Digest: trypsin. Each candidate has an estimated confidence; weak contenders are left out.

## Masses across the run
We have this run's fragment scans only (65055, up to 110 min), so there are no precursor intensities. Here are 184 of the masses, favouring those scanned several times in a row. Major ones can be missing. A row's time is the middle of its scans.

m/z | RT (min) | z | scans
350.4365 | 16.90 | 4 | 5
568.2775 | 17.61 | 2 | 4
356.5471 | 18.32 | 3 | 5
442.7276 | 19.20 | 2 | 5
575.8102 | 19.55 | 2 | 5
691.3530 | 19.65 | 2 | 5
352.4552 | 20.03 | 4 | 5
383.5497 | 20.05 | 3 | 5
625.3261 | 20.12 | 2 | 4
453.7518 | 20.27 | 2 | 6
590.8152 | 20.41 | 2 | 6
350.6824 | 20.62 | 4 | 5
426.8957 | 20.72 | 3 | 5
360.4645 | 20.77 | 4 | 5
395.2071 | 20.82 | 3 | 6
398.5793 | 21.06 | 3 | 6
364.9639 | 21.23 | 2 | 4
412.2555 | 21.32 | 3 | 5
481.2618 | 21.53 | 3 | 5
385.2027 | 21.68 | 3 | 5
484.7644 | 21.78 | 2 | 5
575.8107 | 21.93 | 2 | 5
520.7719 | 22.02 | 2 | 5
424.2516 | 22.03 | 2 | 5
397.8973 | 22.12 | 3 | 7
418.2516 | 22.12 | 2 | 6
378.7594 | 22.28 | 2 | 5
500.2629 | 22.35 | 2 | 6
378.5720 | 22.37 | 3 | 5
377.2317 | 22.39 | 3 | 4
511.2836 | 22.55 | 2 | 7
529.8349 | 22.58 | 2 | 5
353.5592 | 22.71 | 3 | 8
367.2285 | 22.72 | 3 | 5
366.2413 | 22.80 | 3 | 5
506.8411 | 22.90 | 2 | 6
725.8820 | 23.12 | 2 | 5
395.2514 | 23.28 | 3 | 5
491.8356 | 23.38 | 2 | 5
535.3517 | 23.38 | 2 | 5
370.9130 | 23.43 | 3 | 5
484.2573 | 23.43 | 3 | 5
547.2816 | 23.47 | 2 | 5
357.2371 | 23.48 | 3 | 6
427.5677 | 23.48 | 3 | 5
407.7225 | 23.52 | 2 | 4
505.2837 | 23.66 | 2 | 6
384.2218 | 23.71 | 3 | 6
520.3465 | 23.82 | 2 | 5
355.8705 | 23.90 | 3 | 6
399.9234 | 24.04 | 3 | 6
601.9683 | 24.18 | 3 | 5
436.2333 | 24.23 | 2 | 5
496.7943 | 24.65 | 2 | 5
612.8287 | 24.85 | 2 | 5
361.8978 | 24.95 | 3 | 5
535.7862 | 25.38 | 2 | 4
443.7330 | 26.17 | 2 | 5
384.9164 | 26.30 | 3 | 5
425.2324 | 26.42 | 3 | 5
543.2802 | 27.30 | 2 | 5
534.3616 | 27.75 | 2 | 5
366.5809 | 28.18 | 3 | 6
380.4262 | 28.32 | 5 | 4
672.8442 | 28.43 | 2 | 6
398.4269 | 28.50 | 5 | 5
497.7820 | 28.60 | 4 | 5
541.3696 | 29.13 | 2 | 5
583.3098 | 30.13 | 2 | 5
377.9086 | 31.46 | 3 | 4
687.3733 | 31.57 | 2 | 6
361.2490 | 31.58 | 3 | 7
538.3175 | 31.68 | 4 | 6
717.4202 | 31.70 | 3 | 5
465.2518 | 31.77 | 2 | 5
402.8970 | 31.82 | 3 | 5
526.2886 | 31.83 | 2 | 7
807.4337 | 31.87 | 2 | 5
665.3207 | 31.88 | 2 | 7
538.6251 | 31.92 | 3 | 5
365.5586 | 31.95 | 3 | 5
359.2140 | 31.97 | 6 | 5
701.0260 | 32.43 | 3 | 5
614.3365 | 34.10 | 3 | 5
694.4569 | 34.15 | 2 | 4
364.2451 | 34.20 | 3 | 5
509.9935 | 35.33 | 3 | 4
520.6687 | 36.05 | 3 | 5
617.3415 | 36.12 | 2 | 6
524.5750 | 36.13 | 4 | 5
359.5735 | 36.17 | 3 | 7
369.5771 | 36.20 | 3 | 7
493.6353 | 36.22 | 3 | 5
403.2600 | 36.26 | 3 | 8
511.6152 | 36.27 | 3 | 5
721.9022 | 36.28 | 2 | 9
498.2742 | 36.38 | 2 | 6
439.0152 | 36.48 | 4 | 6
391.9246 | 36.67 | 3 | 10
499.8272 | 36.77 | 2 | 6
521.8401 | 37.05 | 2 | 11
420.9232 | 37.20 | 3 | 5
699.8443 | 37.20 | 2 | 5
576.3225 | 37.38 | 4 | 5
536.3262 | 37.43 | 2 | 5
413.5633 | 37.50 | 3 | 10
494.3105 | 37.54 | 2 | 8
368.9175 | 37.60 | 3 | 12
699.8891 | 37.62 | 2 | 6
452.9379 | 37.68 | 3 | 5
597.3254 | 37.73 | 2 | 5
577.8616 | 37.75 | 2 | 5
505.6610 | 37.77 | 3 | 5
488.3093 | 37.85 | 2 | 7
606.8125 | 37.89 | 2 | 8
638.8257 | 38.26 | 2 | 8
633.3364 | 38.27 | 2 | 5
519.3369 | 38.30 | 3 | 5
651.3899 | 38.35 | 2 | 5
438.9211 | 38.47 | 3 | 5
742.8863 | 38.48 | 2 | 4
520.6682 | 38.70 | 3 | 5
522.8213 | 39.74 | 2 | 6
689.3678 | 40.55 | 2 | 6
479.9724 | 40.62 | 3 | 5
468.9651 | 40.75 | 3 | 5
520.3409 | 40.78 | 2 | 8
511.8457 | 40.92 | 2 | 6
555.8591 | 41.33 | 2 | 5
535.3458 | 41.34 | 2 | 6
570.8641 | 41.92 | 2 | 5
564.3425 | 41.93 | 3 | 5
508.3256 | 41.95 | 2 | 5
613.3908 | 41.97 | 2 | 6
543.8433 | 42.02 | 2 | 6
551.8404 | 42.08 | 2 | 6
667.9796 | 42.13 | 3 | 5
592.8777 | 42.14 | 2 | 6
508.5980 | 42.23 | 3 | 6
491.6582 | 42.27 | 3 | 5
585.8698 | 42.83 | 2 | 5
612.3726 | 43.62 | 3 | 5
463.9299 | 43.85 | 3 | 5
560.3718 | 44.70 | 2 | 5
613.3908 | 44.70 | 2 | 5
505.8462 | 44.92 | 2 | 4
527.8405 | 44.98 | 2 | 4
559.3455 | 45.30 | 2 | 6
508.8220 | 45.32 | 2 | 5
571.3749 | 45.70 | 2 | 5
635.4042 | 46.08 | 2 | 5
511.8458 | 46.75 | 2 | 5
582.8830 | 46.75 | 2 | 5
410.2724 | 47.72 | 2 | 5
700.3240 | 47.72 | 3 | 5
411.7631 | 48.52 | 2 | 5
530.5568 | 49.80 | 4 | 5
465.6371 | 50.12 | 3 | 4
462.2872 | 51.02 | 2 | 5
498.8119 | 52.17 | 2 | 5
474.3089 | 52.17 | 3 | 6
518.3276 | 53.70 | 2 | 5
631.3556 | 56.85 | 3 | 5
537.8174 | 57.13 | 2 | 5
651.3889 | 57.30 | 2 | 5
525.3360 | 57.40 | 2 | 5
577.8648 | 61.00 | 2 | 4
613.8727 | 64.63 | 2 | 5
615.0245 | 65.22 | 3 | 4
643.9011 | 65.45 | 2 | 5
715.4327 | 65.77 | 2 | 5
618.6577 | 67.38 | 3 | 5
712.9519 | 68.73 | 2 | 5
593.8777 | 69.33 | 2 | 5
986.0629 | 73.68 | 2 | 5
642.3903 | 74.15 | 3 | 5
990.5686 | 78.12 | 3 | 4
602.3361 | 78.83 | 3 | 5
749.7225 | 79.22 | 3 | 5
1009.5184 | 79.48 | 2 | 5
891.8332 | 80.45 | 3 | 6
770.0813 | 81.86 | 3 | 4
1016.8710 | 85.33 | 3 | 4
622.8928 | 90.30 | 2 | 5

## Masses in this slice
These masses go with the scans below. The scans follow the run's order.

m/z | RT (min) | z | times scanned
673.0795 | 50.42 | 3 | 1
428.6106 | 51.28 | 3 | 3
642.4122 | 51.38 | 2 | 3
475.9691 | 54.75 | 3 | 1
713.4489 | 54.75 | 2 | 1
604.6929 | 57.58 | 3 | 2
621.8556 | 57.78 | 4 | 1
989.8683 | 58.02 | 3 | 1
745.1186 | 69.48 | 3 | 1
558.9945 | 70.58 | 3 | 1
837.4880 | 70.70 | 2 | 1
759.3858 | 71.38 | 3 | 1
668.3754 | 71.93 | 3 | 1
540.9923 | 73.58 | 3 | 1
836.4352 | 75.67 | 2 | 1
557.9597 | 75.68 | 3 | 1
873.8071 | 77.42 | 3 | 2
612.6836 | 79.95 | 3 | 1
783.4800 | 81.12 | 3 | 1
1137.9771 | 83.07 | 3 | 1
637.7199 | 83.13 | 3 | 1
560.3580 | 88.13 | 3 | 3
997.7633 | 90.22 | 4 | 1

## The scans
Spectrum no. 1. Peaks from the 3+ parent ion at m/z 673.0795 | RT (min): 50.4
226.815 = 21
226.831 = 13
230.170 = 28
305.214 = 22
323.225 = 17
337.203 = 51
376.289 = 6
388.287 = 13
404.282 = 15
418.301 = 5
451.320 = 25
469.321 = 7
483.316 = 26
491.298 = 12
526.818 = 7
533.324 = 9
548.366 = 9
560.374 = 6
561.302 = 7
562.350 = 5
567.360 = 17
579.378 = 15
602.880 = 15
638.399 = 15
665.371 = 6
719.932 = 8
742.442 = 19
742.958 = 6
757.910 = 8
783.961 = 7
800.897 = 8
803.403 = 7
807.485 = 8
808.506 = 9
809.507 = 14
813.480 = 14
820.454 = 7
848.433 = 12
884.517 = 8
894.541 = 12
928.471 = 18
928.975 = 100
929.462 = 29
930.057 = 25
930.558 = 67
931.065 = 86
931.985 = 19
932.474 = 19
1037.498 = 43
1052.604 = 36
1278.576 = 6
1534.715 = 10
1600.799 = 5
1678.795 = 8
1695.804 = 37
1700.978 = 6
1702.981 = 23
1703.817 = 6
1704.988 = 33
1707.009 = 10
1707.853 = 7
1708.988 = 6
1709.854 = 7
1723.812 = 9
Peak identities: 451.320 = y(1) +K[TMTpro], 579.378 = y(2) +Q, 742.442 = y(3) +Y, 813.480 = y(4) +A, 884.517 = y(5) +A, 1052.604 = y(7) +PA, 742.958 = y(8)²⁺ +K[TMTpro], 807.485 = y(9)²⁺ +E, 404.282 = b(1) +[TMTpro]-V, 533.324 = b(2) +E, 483.316 = b(3)²⁺ +K[TMTpro], 567.360 = b(5)²⁺ +PA, 602.880 = b(6)²⁺ +A, 638.399 = b(7)²⁺ +A, 719.932 = b(8)²⁺ +Y, 783.961 = b(9)²⁺ +Q, 562.350 = y(2)-NH3, 376.289 = a(1), 305.214 = tag ion
Top candidate: [TMTpro]-VEK[TMTpro]PAAAYQK[TMTpro]
Match probability: 99%

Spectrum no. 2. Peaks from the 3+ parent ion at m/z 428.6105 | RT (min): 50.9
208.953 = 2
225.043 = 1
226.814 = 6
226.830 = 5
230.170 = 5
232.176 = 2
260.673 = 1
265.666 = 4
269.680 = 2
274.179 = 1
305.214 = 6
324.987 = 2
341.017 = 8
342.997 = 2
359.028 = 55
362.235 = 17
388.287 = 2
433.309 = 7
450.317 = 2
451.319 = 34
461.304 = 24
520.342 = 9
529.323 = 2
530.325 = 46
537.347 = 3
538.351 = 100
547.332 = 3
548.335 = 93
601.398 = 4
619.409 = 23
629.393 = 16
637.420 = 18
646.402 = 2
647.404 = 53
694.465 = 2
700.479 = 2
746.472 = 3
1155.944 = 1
Peak identities: 451.319 = y(1) +K[TMTpro], 538.351 = y(2) +S, 269.680 = y(2)²⁺, 637.420 = y(3) +V, 362.235 = b(1) +[TMTpro]-G, 461.304 = b(2) +V, 548.335 = b(3) +S, 647.404 = b(4) +V, 746.472 = b(5) +V, 260.673 = y(2)-H2O²⁺, 619.409 = y(3)-H2O, 530.325 = b(3)-H2O, 629.393 = b(4)-H2O, 433.309 = a(2), 520.342 = a(3), 305.214 = tag ion
Top candidate: [TMTpro]-GVSVVSK[TMTpro]
Match probability: 99%

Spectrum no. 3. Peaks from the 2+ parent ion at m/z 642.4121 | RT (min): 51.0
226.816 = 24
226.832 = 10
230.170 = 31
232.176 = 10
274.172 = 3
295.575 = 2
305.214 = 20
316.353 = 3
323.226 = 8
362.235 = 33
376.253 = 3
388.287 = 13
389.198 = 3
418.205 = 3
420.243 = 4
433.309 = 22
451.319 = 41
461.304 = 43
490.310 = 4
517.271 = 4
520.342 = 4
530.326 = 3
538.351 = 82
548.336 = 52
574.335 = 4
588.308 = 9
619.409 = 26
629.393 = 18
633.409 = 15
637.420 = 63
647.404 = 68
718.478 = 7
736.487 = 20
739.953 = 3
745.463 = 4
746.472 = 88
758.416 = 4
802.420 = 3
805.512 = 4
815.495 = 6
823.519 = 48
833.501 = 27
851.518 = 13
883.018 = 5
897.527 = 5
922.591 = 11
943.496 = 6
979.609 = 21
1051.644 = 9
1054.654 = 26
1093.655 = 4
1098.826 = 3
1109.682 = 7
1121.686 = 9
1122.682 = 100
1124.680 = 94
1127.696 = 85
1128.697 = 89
The same neutral mass as scan 2, at another charge and at about the same time. Shared peaks include scan 2's b(1), b(2), b(3), b(4), b(5), y(1), y(2) and y(3).
Peak identities: 451.319 = y(1) +K[TMTpro], 538.351 = y(2) +S, 637.420 = y(3) +V, 736.487 = y(4) +V, 823.519 = y(5) +S, 922.591 = y(6) +V, 362.235 = b(1) +[TMTpro]-G, 461.304 = b(2) +V, 548.336 = b(3) +S, 647.404 = b(4) +V, 746.472 = b(5) +V, 833.501 = b(6) +S, 619.409 = y(3)-H2O, 718.478 = y(4)-H2O, 805.512 = y(5)-H2O, 530.326 = b(3)-H2O, 629.393 = b(4)-H2O, 815.495 = b(6)-H2O, 433.309 = a(2), 520.342 = a(3), 633.409 = p-H2O²⁺, 305.214 = tag ion
Top candidate: [TMTpro]-GVSVVSK[TMTpro]
Match probability: 99%

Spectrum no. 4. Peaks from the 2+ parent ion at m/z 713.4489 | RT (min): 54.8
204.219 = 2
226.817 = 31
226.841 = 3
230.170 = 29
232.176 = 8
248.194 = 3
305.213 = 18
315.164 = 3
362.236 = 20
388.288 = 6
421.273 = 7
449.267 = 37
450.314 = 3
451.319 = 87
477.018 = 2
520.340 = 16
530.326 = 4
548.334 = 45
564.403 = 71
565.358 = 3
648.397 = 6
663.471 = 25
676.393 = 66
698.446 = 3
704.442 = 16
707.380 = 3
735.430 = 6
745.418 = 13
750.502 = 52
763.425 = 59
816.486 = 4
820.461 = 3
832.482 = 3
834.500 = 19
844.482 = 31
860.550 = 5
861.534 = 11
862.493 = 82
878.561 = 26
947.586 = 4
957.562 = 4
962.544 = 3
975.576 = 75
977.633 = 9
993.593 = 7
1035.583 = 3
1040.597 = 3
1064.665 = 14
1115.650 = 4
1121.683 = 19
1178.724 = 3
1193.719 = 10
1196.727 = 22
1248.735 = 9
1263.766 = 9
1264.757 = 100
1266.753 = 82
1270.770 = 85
Peak identities: 451.319 = y(1) +K[TMTpro], 564.403 = y(2) +I, 663.471 = y(3) +V, 750.502 = y(4) +S, 878.561 = y(5) +Q, 977.633 = y(6) +V, 1064.665 = y(7) +S, 362.236 = b(1) +[TMTpro]-G, 449.267 = b(2) +S, 548.334 = b(3) +V, 676.393 = b(4) +Q, 763.425 = b(5) +S, 862.493 = b(6) +V, 975.576 = b(7) +I, 860.550 = y(5)-H2O, 861.534 = y(5)-NH3, 530.326 = b(3)-H2O, 745.418 = b(5)-H2O, 844.482 = b(6)-H2O, 957.562 = b(7)-H2O, 421.273 = a(2), 520.340 = a(3), 648.397 = a(4), 735.430 = a(5), 834.500 = a(6), 947.586 = a(7), 704.442 = p-H2O²⁺, 315.164 = int. SVQ, 305.213 = tag ion
Top candidate: [TMTpro]-GSVQSVIK[TMTpro]
Match probability: 99%

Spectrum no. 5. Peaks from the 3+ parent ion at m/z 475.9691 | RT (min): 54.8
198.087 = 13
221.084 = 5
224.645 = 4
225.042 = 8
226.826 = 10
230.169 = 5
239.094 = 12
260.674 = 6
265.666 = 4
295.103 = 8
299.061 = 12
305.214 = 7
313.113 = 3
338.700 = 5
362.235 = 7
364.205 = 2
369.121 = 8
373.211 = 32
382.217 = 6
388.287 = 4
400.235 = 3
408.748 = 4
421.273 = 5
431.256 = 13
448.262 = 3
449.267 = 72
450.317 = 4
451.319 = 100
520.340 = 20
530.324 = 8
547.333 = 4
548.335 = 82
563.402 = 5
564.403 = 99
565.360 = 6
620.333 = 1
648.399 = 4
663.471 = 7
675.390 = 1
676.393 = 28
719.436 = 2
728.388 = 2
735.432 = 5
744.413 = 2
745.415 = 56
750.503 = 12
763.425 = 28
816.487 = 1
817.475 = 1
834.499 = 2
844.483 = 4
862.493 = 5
The same neutral mass as scan 4, in a different charge state and at about the same time. Recurring here: scan 4's b(3), b(4), b(5), b(6), y(1), y(2), y(3) and y(4).
Peak identities: 451.319 = y(1) +K[TMTpro], 564.403 = y(2) +I, 663.471 = y(3) +V, 750.503 = y(4) +S, 362.235 = b(1) +[TMTpro]-G, 449.267 = b(2) +S, 548.335 = b(3) +V, 676.393 = b(4) +Q, 763.425 = b(5) +S, 862.493 = b(6) +V, 431.256 = b(2)-H2O, 530.324 = b(3)-H2O, 745.415 = b(5)-H2O, 844.483 = b(6)-H2O, 421.273 = a(2), 520.340 = a(3), 648.399 = a(4), 735.432 = a(5), 834.499 = a(6), 305.214 = tag ion
Top candidate: [TMTpro]-GSVQSVIK[TMTpro]
Match probability: 99%

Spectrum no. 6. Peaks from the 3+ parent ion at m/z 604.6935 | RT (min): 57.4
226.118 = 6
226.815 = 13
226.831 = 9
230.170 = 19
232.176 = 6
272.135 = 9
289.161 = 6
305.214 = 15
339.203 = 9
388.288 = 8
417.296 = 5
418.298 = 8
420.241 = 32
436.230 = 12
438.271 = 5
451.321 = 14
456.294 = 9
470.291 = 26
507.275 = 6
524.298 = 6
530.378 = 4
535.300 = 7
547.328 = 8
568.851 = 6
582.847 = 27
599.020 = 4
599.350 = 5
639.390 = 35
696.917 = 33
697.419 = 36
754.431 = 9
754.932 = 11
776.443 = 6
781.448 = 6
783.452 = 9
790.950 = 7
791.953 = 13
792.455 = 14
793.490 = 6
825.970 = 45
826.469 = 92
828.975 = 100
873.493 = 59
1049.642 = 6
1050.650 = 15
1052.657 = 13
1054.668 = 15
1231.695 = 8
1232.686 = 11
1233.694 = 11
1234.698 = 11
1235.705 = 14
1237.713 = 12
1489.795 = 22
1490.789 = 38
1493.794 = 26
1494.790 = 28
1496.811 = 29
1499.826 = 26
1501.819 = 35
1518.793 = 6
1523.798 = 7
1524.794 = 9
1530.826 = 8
Peak identities: 289.161 = y(2) +NR, 436.230 = y(3) +F, 535.300 = y(4) +V, 776.443 = y(7) +GAL, 873.493 = y(8) +P, 696.917 = y(10)²⁺ +SK[TMTpro], 420.241 = b(1) +[TMTpro]-D, 507.275 = b(2) +S, 470.291 = b(3)²⁺ +K[TMTpro], 547.328 = b(5)²⁺ +PG, 582.847 = b(6)²⁺ +A, 639.390 = b(7)²⁺ +L, 272.135 = y(2)-NH3, 599.020 = p-NH3³⁺, 226.118 = int. PGA, 339.203 = int. PGAL, 438.271 = int. PGALV, 305.214 = tag ion, 599.350 = p-NH3³⁺ 13C, 697.419 = y(10)²⁺ 13C
Top candidate: [TMTpro]-DSK[TMTpro]PGALVFNR
Match probability: 99%

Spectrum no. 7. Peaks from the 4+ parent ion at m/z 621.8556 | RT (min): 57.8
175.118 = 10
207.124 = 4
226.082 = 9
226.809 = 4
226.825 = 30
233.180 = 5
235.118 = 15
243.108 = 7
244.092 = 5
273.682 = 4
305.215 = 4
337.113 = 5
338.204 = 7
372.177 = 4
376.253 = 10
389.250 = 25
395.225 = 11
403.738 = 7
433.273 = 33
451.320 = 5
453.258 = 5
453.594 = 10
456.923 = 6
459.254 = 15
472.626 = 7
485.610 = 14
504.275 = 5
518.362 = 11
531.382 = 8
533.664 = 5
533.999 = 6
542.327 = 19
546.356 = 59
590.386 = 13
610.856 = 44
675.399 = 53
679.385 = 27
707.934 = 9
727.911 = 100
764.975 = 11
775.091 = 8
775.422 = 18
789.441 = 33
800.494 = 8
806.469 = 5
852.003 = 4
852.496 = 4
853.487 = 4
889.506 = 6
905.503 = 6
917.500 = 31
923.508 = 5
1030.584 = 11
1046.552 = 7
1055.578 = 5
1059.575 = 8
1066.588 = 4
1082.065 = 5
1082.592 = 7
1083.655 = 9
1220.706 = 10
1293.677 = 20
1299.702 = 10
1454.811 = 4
Peak identities: 175.118 = y(1) +R, 389.250 = y(3) +TL, 504.275 = y(4) +D, 1083.655 = y(6) +FK[TMTpro], 542.327 = y(6)²⁺, 1220.706 = y(7) +H, 610.856 = y(7)²⁺, 679.385 = y(8)²⁺ +H, 453.258 = y(8)³⁺, 1454.811 = y(9) +P, 727.911 = y(9)²⁺, 485.610 = y(9)³⁺, 905.503 = y(12)²⁺ +NQL, 376.253 = b(1) +[TMTpro]-A, 433.273 = b(2) +G, 546.356 = b(3) +L, 675.399 = b(4) +E, 789.441 = b(5) +N, 917.500 = b(6) +Q, 1030.584 = b(7) +L, 518.362 = a(3), 889.506 = a(6), 207.124 = int. PH-CO, 226.082 = int. EN-H2O, 235.118 = int. PH, 243.108 = int. NQ, 244.092 = int. EN, 372.177 = int. PHH, 305.215 = tag ion
Top candidate: [TMTpro]-AGLENQLPHHFK[TMTpro]DTLR
Match probability: 99%

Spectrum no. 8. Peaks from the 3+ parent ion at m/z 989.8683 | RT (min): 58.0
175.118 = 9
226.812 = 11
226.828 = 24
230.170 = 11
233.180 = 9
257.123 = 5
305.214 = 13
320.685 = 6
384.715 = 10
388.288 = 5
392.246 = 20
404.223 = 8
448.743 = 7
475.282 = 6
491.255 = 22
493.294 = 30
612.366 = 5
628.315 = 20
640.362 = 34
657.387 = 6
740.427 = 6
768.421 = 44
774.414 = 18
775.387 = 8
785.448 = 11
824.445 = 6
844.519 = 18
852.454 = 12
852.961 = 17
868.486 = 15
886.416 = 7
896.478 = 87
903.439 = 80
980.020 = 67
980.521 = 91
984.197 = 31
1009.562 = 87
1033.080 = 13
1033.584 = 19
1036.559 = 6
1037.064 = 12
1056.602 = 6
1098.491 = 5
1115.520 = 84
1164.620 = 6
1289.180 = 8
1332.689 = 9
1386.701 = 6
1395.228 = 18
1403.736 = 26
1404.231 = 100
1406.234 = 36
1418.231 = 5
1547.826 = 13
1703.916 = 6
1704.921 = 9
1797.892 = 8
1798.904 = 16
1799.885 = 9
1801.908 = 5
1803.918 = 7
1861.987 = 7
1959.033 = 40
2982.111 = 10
Peak identities: 175.118 = y(1) +R, 404.223 = y(3) +QT, 491.255 = y(4) +S, 628.315 = y(5) +H, 775.387 = y(6) +F, 903.439 = y(7) +Q, 1115.520 = y(9) +PD, 1547.826 = y(10) +K[TMTpro], 774.414 = y(10)²⁺, 1703.916 = y(12) +GV, 852.454 = y(12)²⁺, 1861.987 = y(14) +GT, 1959.033 = y(15) +P, 980.020 = y(15)²⁺, 1036.559 = y(16)²⁺ +L, 1164.620 = y(18)²⁺ +QQ, 392.246 = b(1) +[TMTpro]-S, 493.294 = b(2) +T, 640.362 = b(3) +F, 768.421 = b(4) +Q, 896.478 = b(5) +Q, 1009.562 = b(6) +L, 1033.080 = b(14)²⁺, 886.416 = y(7)-NH3, 1098.491 = y(9)-NH3, 475.282 = b(2)-H2O, 1403.736 = b(11)-NH3, 612.366 = a(3), 740.427 = a(4), 868.486 = a(5), 984.197 = p-NH3³⁺, 257.123 = int. QQ, 844.519 = int. PGTGVK[TMTpro], 305.214 = tag ion, 852.961 = y(12)²⁺ 13C, 980.521 = y(15)²⁺ 13C, 1033.584 = b(14)²⁺ 13C, 1037.064 = y(16)²⁺ 13C, 1704.921 = y(12) 13C
Top candidate: [TMTpro]-STFQQLPGTGVK[TMTpro]PDQFHSQTR
Match probability: 99%

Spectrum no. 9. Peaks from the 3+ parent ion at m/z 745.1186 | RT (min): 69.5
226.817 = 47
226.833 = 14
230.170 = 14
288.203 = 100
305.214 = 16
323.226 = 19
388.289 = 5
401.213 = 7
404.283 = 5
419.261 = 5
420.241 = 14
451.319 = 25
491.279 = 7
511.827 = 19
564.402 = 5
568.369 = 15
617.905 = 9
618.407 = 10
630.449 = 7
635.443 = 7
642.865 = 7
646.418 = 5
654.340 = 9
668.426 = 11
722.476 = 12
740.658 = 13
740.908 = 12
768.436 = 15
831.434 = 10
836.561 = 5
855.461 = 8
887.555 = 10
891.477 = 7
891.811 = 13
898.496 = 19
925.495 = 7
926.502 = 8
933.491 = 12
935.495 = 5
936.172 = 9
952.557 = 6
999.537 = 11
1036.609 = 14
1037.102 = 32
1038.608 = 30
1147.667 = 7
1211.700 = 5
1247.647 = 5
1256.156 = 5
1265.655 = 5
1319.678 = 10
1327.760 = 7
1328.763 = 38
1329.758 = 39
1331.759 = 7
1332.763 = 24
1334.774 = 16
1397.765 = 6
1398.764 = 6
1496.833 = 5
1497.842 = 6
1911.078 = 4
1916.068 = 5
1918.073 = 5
Peak identities: 401.213 = y(3) +PER, 898.496 = y(8), 999.537 = y(9) +T, 1211.700 = y(11) +IV, 1397.765 = y(13) +GE, 1496.833 = y(14) +V, 511.827 = b(4)²⁺, 568.369 = b(5)²⁺ +I, 617.905 = b(6)²⁺ +V, 668.426 = b(7)²⁺ +T, 305.214 = tag ion, 618.407 = b(6)²⁺ 13C, 1398.764 = y(13) 13C, 1497.842 = y(14) 13C
Top candidate: [TMTpro]-K[TMTpro]VGEIVTPISSIPER
Match probability: 90%
Probable co-eluting peptide: [TMTpro]-DAYLSALK[TMTpro], 2+, precursor 744.95. Ions: 451.319 = y(1), 491.279 = b(2), 564.402 = y(2), 635.443 = y(3), 654.340 = b(3), 722.476 = y(4), 925.495 = b(6)

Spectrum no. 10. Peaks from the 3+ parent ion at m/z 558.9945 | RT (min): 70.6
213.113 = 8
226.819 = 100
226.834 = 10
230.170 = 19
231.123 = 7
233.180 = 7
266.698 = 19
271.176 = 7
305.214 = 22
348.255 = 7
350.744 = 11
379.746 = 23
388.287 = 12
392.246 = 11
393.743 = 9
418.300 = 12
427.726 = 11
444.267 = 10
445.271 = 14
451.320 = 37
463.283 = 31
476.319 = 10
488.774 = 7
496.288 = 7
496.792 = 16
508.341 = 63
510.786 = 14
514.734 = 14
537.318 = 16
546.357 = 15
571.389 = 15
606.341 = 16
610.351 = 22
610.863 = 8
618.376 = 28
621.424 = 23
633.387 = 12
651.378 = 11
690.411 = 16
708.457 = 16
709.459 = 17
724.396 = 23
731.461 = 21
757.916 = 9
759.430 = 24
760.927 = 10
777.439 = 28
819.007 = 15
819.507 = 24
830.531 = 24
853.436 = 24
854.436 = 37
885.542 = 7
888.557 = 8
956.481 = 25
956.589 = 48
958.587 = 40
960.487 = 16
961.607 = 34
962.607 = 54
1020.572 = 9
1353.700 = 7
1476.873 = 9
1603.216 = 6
Peak identities: 451.320 = y(1) +K[TMTpro], 508.341 = y(2) +G, 621.424 = y(3) +L, 708.457 = y(4) +S, 392.246 = b(1) +[TMTpro]-S, 463.283 = b(2) +A, 610.351 = b(3) +F, 724.396 = b(4) +N, 853.436 = b(5) +E, 445.271 = b(2)-H2O, 305.214 = tag ion, 709.459 = y(4) 13C, 854.436 = b(5) 13C
Top candidate: [TMTpro]-SAFNEISLGK[TMTpro] isolated at M+1
Match probability: 99%

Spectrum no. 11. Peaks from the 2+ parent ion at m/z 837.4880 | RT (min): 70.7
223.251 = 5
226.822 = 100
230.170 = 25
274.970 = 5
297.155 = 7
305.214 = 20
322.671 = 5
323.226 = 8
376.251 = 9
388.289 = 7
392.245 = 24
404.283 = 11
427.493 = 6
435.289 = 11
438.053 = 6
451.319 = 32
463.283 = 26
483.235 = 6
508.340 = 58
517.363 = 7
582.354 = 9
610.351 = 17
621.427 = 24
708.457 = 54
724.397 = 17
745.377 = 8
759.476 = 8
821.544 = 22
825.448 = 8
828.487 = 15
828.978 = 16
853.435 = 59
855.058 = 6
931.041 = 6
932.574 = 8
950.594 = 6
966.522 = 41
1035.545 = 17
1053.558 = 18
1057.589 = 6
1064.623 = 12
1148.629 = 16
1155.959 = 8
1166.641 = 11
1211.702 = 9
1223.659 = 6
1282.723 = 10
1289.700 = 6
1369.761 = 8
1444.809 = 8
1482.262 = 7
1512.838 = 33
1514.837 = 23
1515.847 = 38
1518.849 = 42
Peak identities: 451.319 = y(1) +K[TMTpro], 508.340 = y(2) +G, 621.427 = y(3) +L, 708.457 = y(4) +S, 821.544 = y(5) +I, 950.594 = y(6) +E, 1064.623 = y(7) +N, 1211.702 = y(8) +F, 1282.723 = y(9) +A, 392.245 = b(1) +[TMTpro]-S, 463.283 = b(2) +A, 610.351 = b(3) +F, 724.397 = b(4) +N, 853.435 = b(5) +E, 966.522 = b(6) +I, 1053.558 = b(7) +S, 1166.641 = b(8) +L, 1223.659 = b(9) +G, 932.574 = y(6)-H2O, 1035.545 = b(7)-H2O, 1148.629 = b(8)-H2O, 435.289 = a(2), 582.354 = a(3), 825.448 = a(5), 828.487 = p-H2O²⁺, 828.978 = p-NH3²⁺, 305.214 = tag ion
Top candidate: [TMTpro]-SAFNEISLGK[TMTpro]
Match probability: 99%

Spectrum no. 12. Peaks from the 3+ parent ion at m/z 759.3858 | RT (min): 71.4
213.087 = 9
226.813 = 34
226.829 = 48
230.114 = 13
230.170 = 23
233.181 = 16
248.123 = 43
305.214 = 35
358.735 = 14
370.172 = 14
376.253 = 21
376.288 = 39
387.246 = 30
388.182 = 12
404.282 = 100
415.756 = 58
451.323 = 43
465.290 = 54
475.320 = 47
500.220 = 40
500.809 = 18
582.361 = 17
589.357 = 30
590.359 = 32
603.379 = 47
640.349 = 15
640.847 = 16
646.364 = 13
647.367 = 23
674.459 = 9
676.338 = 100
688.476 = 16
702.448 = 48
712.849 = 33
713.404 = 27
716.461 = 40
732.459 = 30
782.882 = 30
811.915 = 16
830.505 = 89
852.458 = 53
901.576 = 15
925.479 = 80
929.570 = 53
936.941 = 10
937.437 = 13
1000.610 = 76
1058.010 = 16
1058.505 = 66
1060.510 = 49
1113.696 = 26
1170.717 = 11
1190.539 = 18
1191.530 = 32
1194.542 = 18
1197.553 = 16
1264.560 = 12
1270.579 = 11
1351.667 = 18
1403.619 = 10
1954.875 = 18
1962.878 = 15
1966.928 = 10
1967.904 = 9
Peak identities: 451.323 = y(1) +K[TMTpro], 582.361 = y(2) +M, 713.404 = y(3) +M, 925.479 = y(5) +PD, 712.849 = y(9)²⁺, 936.941 = y(12)²⁺ +WFD, 404.282 = b(1) +[TMTpro]-V, 590.359 = b(2) +W, 852.458 = b(4) +FD, 1351.667 = b(8), 676.338 = b(8)²⁺, 376.288 = a(1), 500.220 = int. DNRN, 305.214 = tag ion, 937.437 = y(12)²⁺ 13C
Top candidate: [TMTpro]-VWFDNRNDPDMMK[TMTpro]
Match probability: 99%

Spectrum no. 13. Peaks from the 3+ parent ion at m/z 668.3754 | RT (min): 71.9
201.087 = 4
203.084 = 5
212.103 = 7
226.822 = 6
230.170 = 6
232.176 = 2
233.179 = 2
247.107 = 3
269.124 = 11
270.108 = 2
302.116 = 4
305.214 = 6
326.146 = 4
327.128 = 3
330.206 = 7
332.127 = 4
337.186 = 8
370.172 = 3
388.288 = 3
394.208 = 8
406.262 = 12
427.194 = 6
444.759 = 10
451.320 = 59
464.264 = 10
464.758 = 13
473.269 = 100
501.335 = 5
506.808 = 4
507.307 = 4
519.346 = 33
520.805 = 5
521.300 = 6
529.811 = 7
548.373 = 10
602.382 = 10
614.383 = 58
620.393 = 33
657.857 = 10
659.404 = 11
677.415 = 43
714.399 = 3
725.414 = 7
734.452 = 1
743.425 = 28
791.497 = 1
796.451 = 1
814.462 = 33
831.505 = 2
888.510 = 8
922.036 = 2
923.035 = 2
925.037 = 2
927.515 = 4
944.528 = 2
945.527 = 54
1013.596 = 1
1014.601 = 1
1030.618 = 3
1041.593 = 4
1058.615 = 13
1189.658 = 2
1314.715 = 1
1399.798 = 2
Peak identities: 451.320 = y(1) +K[TMTpro], 614.383 = y(2) +Y, 743.425 = y(3) +E, 814.462 = y(4) +A, 406.262 = b(1) +[TMTpro]-T, 519.346 = b(2) +I, 620.393 = b(3) +T, 677.415 = b(4) +G, 888.510 = b(6) +PN, 945.527 = b(7) +G, 1058.615 = b(8) +L, 1189.658 = b(9) +M, 725.414 = y(3)-H2O, 796.451 = y(4)-H2O, 501.335 = b(2)-H2O, 602.382 = b(3)-H2O, 659.404 = b(4)-H2O, 927.515 = b(7)-H2O, 1041.593 = b(8)-NH3, 1030.618 = a(8), 201.087 = int. AE, 203.084 = int. MA, 212.103 = int. PN, 269.124 = int. GPN, 326.146 = int. GPNG, 332.127 = int. MAE, 370.172 = int. TGPN, 305.214 = tag ion
Top candidate: [TMTpro]-TITGPNGLMAEYK[TMTpro]
Match probability: 99%

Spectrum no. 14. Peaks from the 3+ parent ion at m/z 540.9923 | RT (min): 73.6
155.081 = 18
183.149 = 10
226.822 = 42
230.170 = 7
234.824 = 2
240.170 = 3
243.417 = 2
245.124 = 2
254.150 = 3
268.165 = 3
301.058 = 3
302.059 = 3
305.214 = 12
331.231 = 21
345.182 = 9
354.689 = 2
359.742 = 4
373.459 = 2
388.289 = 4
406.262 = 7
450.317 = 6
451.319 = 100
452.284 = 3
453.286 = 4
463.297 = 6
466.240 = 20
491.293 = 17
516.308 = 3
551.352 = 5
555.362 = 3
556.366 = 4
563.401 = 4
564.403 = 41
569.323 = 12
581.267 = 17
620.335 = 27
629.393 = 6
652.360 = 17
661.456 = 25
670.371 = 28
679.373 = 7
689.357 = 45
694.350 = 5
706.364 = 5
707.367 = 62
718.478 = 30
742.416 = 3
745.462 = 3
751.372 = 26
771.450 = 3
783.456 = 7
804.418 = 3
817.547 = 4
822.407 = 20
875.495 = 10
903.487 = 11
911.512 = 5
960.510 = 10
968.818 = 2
Peak identities: 451.319 = y(1) +K[TMTpro], 564.403 = y(2) +I, 661.456 = y(3) +P, 331.231 = y(3)²⁺, 718.478 = y(4) +G, 359.742 = y(4)²⁺, 817.547 = y(5) +V, 491.293 = b(1) +[TMTpro]-W, 620.335 = b(2) +E, 707.367 = b(3) +S, 804.418 = b(4) +P, 903.487 = b(5) +V, 960.510 = b(6) +G, 689.357 = b(3)-H2O, 463.297 = a(1), 679.373 = a(3), 875.495 = a(5), 155.081 = int. GP, 254.150 = int. PVG, 268.165 = int. GPI, 305.214 = tag ion
Top candidate: [TMTpro]-WESPVGPIK[TMTpro]
Match probability: 99%

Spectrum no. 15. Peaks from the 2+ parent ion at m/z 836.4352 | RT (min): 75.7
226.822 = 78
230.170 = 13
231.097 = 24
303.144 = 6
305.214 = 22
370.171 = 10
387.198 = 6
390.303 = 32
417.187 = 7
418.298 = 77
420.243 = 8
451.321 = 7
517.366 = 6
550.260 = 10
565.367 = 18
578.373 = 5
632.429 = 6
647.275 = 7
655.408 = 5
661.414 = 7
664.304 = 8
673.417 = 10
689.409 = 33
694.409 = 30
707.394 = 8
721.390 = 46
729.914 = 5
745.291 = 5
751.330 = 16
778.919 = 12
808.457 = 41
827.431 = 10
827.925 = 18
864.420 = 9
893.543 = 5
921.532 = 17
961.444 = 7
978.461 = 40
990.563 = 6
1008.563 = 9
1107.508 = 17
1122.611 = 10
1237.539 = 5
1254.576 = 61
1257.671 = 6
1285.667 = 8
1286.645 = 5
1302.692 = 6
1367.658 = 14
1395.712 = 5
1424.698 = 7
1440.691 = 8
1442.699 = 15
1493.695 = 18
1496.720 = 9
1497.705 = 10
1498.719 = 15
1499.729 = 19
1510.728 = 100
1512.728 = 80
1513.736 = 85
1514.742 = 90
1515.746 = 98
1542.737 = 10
Peak identities: 231.097 = y(2) +PD, 387.198 = y(3) +R, 550.260 = y(4) +Y, 664.304 = y(5) +N, 751.330 = y(6) +S, 864.420 = y(7) +I, 978.461 = y(8) +N, 1107.508 = y(9) +E, 1254.576 = y(10) +F, 418.298 = b(1) +[TMTpro]-L, 565.367 = b(2) +F, 694.409 = b(3) +E, 808.457 = b(4) +N, 921.532 = b(5) +I, 1008.563 = b(6) +S, 1122.611 = b(7) +N, 1285.667 = b(8) +Y, 721.390 = b(9)²⁺ +R, 370.171 = y(3)-NH3, 647.275 = y(5)-NH3, 961.444 = y(8)-NH3, 1237.539 = y(10)-NH3, 990.563 = b(6)-H2O, 390.303 = a(1), 893.543 = a(5), 1257.671 = a(8), 827.431 = p-H2O²⁺, 827.925 = p-NH3²⁺, 305.214 = tag ion
Top candidate: [TMTpro]-LFENISNYRPD
Match probability: 99%

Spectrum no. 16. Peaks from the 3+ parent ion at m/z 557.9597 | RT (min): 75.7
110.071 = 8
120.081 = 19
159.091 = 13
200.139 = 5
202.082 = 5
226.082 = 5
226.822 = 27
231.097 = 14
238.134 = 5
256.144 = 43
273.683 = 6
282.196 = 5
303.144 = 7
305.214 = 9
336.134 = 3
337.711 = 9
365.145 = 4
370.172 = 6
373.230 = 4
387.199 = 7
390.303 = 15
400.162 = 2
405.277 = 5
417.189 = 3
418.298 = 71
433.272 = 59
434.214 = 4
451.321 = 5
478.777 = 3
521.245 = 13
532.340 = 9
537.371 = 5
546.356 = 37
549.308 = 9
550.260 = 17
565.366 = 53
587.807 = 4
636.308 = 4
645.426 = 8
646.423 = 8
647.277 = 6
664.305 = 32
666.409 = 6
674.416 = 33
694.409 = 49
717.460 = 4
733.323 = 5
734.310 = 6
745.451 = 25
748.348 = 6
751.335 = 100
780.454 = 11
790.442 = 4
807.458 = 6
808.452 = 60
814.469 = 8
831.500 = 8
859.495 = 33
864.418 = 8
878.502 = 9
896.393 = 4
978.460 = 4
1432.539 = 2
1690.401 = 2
The same neutral mass as scan 15, at another charge and at about the same time. Shared peaks include that scan's b(4), y(2), y(3), y(4), y(5), y(6), y(7) and y(8).
Peak identities: 231.097 = y(2) +PD, 387.199 = y(3) +R, 550.260 = y(4) +Y, 664.305 = y(5) +N, 751.335 = y(6) +S, 864.418 = y(7) +I, 978.460 = y(8) +N, 418.298 = b(1) +[TMTpro]-L, 565.366 = b(2) +F, 694.409 = b(3) +E, 808.452 = b(4) +N, 370.172 = y(3)-NH3, 647.277 = y(5)-NH3, 733.323 = y(6)-H2O, 734.310 = y(6)-NH3, 790.442 = b(4)-H2O, 390.303 = a(1), 537.371 = a(2), 666.409 = a(3), 780.454 = a(4), 202.082 = int. SN, 365.145 = int. SNY, 434.214 = int. NYR, 521.245 = int. SNYR, 120.081 = imm. F, 305.214 = tag ion
Top candidate: [TMTpro]-LFENISNYRPD
Match probability: 99%

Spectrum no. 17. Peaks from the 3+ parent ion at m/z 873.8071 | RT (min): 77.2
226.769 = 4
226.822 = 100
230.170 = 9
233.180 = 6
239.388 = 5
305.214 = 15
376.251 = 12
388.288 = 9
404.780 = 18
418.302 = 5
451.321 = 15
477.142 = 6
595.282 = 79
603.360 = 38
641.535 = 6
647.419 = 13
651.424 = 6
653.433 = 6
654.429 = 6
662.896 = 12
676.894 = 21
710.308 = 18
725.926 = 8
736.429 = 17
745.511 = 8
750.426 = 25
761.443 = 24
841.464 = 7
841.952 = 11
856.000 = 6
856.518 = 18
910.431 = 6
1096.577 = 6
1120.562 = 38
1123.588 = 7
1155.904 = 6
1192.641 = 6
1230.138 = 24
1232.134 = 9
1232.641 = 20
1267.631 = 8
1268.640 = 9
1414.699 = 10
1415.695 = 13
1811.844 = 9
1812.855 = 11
Peak identities: 595.282 = y(4), 710.308 = y(5) +N[Deamidated], 910.431 = y(7) +TV, 1120.562 = y(9) +PL, 1267.631 = y(10) +F, 1414.699 = y(11) +F, 1811.844 = y(15), 376.251 = b(1) +[TMTpro]-A, 404.780 = b(2)²⁺ +K[TMTpro], 603.360 = b(6)²⁺, 676.894 = b(7)²⁺ +F, 750.426 = b(8)²⁺ +F, 305.214 = tag ion, 1268.640 = y(10) 13C, 1415.695 = y(11) 13C, 1812.855 = y(15) 13C
Top candidate: [TMTpro]-AK[TMTpro]PGQDFFPLTVN[Deamidated]YQER
Match probability: 98%

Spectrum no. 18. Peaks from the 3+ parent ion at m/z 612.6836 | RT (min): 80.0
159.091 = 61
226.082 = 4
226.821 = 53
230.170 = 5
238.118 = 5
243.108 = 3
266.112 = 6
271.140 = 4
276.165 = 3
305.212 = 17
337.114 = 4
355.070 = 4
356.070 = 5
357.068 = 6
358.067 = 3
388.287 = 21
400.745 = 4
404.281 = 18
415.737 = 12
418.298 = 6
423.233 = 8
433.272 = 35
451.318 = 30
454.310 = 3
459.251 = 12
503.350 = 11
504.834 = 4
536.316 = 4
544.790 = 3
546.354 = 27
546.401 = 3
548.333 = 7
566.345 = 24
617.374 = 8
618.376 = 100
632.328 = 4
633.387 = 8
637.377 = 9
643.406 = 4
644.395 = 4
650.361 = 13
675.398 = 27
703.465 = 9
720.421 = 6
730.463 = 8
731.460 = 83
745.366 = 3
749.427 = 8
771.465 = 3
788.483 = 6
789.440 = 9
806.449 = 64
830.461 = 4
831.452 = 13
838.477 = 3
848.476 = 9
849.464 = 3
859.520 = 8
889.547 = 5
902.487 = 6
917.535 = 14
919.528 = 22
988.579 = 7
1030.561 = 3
Peak identities: 276.165 = y(2) +TR, 423.233 = y(3) +F, 536.316 = y(4) +L, 650.361 = y(5) +N, 749.427 = y(6) +V, 806.449 = y(7) +G, 919.528 = y(8) +L, 433.272 = b(1) +[TMTpro]-Q, 546.354 = b(2) +L, 675.398 = b(3) +E, 789.440 = b(4) +N, 1030.561 = y(9)-NH3, 271.140 = int. GVN, 305.212 = tag ion
Top candidate: [TMTpro]-QLENQLGVNLFTR
Match probability: 99%

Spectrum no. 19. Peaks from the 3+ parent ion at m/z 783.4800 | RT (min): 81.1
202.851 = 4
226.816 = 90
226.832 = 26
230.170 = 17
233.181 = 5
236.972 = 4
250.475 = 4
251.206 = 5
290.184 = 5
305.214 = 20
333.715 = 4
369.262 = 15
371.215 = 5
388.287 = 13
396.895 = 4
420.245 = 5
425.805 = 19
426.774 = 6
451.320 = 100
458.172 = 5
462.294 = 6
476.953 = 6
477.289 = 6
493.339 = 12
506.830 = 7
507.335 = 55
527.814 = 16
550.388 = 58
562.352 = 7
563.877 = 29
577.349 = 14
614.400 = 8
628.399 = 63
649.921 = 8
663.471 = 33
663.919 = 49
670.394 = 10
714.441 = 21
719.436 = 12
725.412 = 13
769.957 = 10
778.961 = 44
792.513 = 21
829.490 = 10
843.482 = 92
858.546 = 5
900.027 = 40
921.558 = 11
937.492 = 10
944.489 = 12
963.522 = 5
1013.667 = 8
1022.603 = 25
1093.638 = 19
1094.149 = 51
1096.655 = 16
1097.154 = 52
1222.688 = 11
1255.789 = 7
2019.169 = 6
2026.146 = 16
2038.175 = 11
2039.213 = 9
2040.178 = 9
Peak identities: 451.320 = y(1) +K[TMTpro], 550.388 = y(2) +V, 663.471 = y(3) +L, 792.513 = y(4) +E, 921.558 = y(5) +E, 1022.603 = y(6) +T, 1093.638 = y(7) +A, 1222.688 = y(8) +E, 369.262 = b(1)²⁺ +[TMTpro]-K[TMTpro], 425.805 = b(2)²⁺ +L, 1013.667 = b(3) +Y, 507.335 = b(3)²⁺, 563.877 = b(4)²⁺ +I, 1255.789 = b(5) +E, 628.399 = b(5)²⁺, 663.919 = b(6)²⁺ +A, 714.441 = b(7)²⁺ +T, 778.961 = b(8)²⁺ +E, 843.482 = b(9)²⁺ +E, 900.027 = b(10)²⁺ +L, 769.957 = b(8)-H2O²⁺, 305.214 = tag ion
Top candidate: [TMTpro]-K[TMTpro]LYIEATEELVK[TMTpro]
Match probability: 99%

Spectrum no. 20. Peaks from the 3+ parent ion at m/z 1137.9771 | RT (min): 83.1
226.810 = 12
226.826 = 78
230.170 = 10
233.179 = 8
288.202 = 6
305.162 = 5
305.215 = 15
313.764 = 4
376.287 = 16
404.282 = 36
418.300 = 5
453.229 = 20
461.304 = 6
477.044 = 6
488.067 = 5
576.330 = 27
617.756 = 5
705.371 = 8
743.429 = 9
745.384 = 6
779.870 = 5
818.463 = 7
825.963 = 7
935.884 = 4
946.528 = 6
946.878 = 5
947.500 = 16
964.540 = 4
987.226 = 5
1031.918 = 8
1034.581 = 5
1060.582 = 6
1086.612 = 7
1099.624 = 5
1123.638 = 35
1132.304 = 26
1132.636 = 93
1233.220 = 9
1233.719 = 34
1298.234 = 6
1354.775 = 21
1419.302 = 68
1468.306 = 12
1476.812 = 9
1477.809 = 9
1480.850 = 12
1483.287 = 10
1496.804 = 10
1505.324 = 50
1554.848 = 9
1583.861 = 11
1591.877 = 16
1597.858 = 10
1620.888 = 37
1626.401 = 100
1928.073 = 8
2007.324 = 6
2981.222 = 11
Peak identities: 453.229 = y(3) +MFR, 1233.220 = y(19)²⁺, 404.282 = b(1) +[TMTpro]-V, 461.304 = b(2) +G, 576.330 = b(3) +D, 705.371 = b(4) +E, 818.463 = b(5) +I, 947.500 = b(6) +E, 1060.582 = b(7) +I, 305.162 = y(2)-NH3, 376.287 = a(1), 1132.304 = p-NH3³⁺, 305.215 = tag ion, 1132.636 = p-NH3³⁺ 13C
Top candidate: [TMTpro]-VGDEIEIIGIRPTQK[TMTpro]TTVTGIEMFR
Match probability: 90%

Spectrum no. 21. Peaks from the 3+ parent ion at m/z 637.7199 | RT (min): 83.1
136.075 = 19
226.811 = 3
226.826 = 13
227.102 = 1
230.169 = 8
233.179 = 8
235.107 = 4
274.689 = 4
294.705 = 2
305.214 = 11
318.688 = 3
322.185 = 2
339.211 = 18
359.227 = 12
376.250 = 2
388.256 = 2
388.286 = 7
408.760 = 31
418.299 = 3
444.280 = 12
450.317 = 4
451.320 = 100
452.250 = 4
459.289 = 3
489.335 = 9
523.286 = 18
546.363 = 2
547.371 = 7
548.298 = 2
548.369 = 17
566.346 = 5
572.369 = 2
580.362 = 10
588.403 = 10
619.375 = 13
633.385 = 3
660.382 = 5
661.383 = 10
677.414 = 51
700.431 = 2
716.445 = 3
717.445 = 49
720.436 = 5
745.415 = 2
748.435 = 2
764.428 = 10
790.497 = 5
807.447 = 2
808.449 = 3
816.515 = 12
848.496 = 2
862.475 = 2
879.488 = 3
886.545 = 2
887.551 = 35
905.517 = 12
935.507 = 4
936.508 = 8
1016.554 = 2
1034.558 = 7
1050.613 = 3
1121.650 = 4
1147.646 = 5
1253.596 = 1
Peak identities: 451.320 = y(1) +K[TMTpro], 580.362 = y(2) +E, 677.414 = y(3) +P, 339.211 = y(3)²⁺, 790.497 = y(4) +L, 418.299 = b(1) +[TMTpro]-I, 489.335 = b(2) +A, 588.403 = b(3) +V, 717.445 = b(4) +E, 816.515 = b(5) +V, 887.551 = b(6) +A, 1050.613 = b(7) +Y, 1121.650 = b(8) +A, 660.382 = y(3)-NH3, 227.102 = int. PE, 235.107 = int. AY, 136.075 = imm. Y, 305.214 = tag ion
Top candidate: [TMTpro]-IAVEVAYALPEK[TMTpro]
Match probability: 99%
Probable co-eluting peptide: [TMTpro]-ENIFAGMGELPK[TMTpro], 3+, precursor 638.69. Ions: 548.298 = b(2), 548.369 = y(2), 661.383 = b(3), 808.449 = b(4), 879.488 = b(5), 936.508 = b(6)

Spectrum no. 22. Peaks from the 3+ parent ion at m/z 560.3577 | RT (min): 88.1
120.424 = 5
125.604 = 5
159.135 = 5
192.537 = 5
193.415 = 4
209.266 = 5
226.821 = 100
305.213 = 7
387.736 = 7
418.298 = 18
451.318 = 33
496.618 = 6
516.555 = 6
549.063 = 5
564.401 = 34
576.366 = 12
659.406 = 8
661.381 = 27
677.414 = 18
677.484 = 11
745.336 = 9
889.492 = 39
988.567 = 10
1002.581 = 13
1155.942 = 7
Peak identities: 451.318 = y(1) +K[TMTpro], 564.401 = y(2) +I, 677.484 = y(3) +L, 418.298 = b(1) +[TMTpro]-L, 661.381 = b(3) +QD, 889.492 = b(5) +ID, 1002.581 = b(6) +L, 305.213 = tag ion
Top candidate: [TMTpro]-LQDIDLLIK[TMTpro]
Match probability: 99%

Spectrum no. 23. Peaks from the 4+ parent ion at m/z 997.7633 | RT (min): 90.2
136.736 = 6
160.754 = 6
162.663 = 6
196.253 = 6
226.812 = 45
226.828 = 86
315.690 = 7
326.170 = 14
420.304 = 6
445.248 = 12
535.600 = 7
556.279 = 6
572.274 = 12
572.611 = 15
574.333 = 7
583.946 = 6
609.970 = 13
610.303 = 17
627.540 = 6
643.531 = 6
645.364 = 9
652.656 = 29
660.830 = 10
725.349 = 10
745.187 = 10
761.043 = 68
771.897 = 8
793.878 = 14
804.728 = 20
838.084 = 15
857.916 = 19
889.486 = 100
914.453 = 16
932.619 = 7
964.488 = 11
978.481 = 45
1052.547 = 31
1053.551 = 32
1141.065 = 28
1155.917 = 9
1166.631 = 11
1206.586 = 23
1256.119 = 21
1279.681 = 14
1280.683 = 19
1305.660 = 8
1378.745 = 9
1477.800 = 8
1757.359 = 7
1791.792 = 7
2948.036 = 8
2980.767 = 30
Peak identities: 574.333 = y(5), 645.364 = y(6) +A, 889.486 = y(8) +PF, 445.248 = y(8)²⁺, 1052.547 = y(9) +Y, 1279.681 = y(11) +NL, 1378.745 = y(12) +V, 1477.800 = y(13) +V, 660.830 = b(9)²⁺, 725.349 = b(10)²⁺ +E, 793.878 = b(11)²⁺ +H, 857.916 = b(12)²⁺ +Q, 572.274 = b(12)³⁺, 914.453 = b(13)²⁺ +I, 609.970 = b(13)³⁺, 978.481 = b(14)²⁺ +Q, 652.656 = b(14)³⁺, 1141.065 = b(17)²⁺ +PID, 761.043 = b(17)³⁺, 1206.586 = b(18)²⁺ +M, 804.728 = b(18)³⁺, 1256.119 = b(19)²⁺ +V, 1305.660 = b(20)²⁺ +V, 326.170 = int. PID, 556.279 = int. PIDMV, 572.611 = b(12)³⁺ 13C, 610.303 = b(13)³⁺ 13C, 1053.551 = y(9) 13C, 1280.683 = y(11) 13C
Top candidate: [TMTpro]-RGQDDAIMEEHQIQPIDMVVVNLYPFAQTVAR
Match probability: 90%

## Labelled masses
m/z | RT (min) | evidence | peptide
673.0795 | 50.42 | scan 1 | [TMTpro]-VEK[TMTpro]PAAAYQK[TMTpro]
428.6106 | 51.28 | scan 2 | [TMTpro]-GVSVVSK[TMTpro]
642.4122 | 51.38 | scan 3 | [TMTpro]-GVSVVSK[TMTpro]
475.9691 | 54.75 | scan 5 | [TMTpro]-GSVQSVIK[TMTpro]
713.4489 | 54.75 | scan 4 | [TMTpro]-GSVQSVIK[TMTpro]
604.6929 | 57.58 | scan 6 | [TMTpro]-DSK[TMTpro]PGALVFNR
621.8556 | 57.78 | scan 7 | [TMTpro]-AGLENQLPHHFK[TMTpro]DTLR
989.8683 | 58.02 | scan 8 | [TMTpro]-STFQQLPGTGVK[TMTpro]PDQFHSQTR
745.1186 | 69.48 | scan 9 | [TMTpro]-K[TMTpro]VGEIVTPISSIPER
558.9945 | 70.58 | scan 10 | [TMTpro]-SAFNEISLGK[TMTpro] isolated at M+1
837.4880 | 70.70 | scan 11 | [TMTpro]-SAFNEISLGK[TMTpro]
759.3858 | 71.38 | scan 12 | [TMTpro]-VWFDNRNDPDMMK[TMTpro]
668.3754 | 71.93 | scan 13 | [TMTpro]-TITGPNGLMAEYK[TMTpro]
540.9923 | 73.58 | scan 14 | [TMTpro]-WESPVGPIK[TMTpro]
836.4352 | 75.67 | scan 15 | [TMTpro]-LFENISNYRPD
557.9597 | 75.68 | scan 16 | [TMTpro]-LFENISNYRPD
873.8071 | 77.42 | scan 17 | [TMTpro]-AK[TMTpro]PGQDFFPLTVN[Deamidated]YQER
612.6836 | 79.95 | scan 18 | [TMTpro]-QLENQLGVNLFTR
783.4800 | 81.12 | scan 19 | [TMTpro]-K[TMTpro]LYIEATEELVK[TMTpro]
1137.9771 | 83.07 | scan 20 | [TMTpro]-VGDEIEIIGIRPTQK[TMTpro]TTVTGIEMFR
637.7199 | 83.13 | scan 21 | [TMTpro]-IAVEVAYALPEK[TMTpro]
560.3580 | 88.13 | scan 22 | [TMTpro]-LQDIDLLIK[TMTpro]
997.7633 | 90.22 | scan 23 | [TMTpro]-RGQDDAIMEEHQIQPIDMVVVNLYPFAQTVAR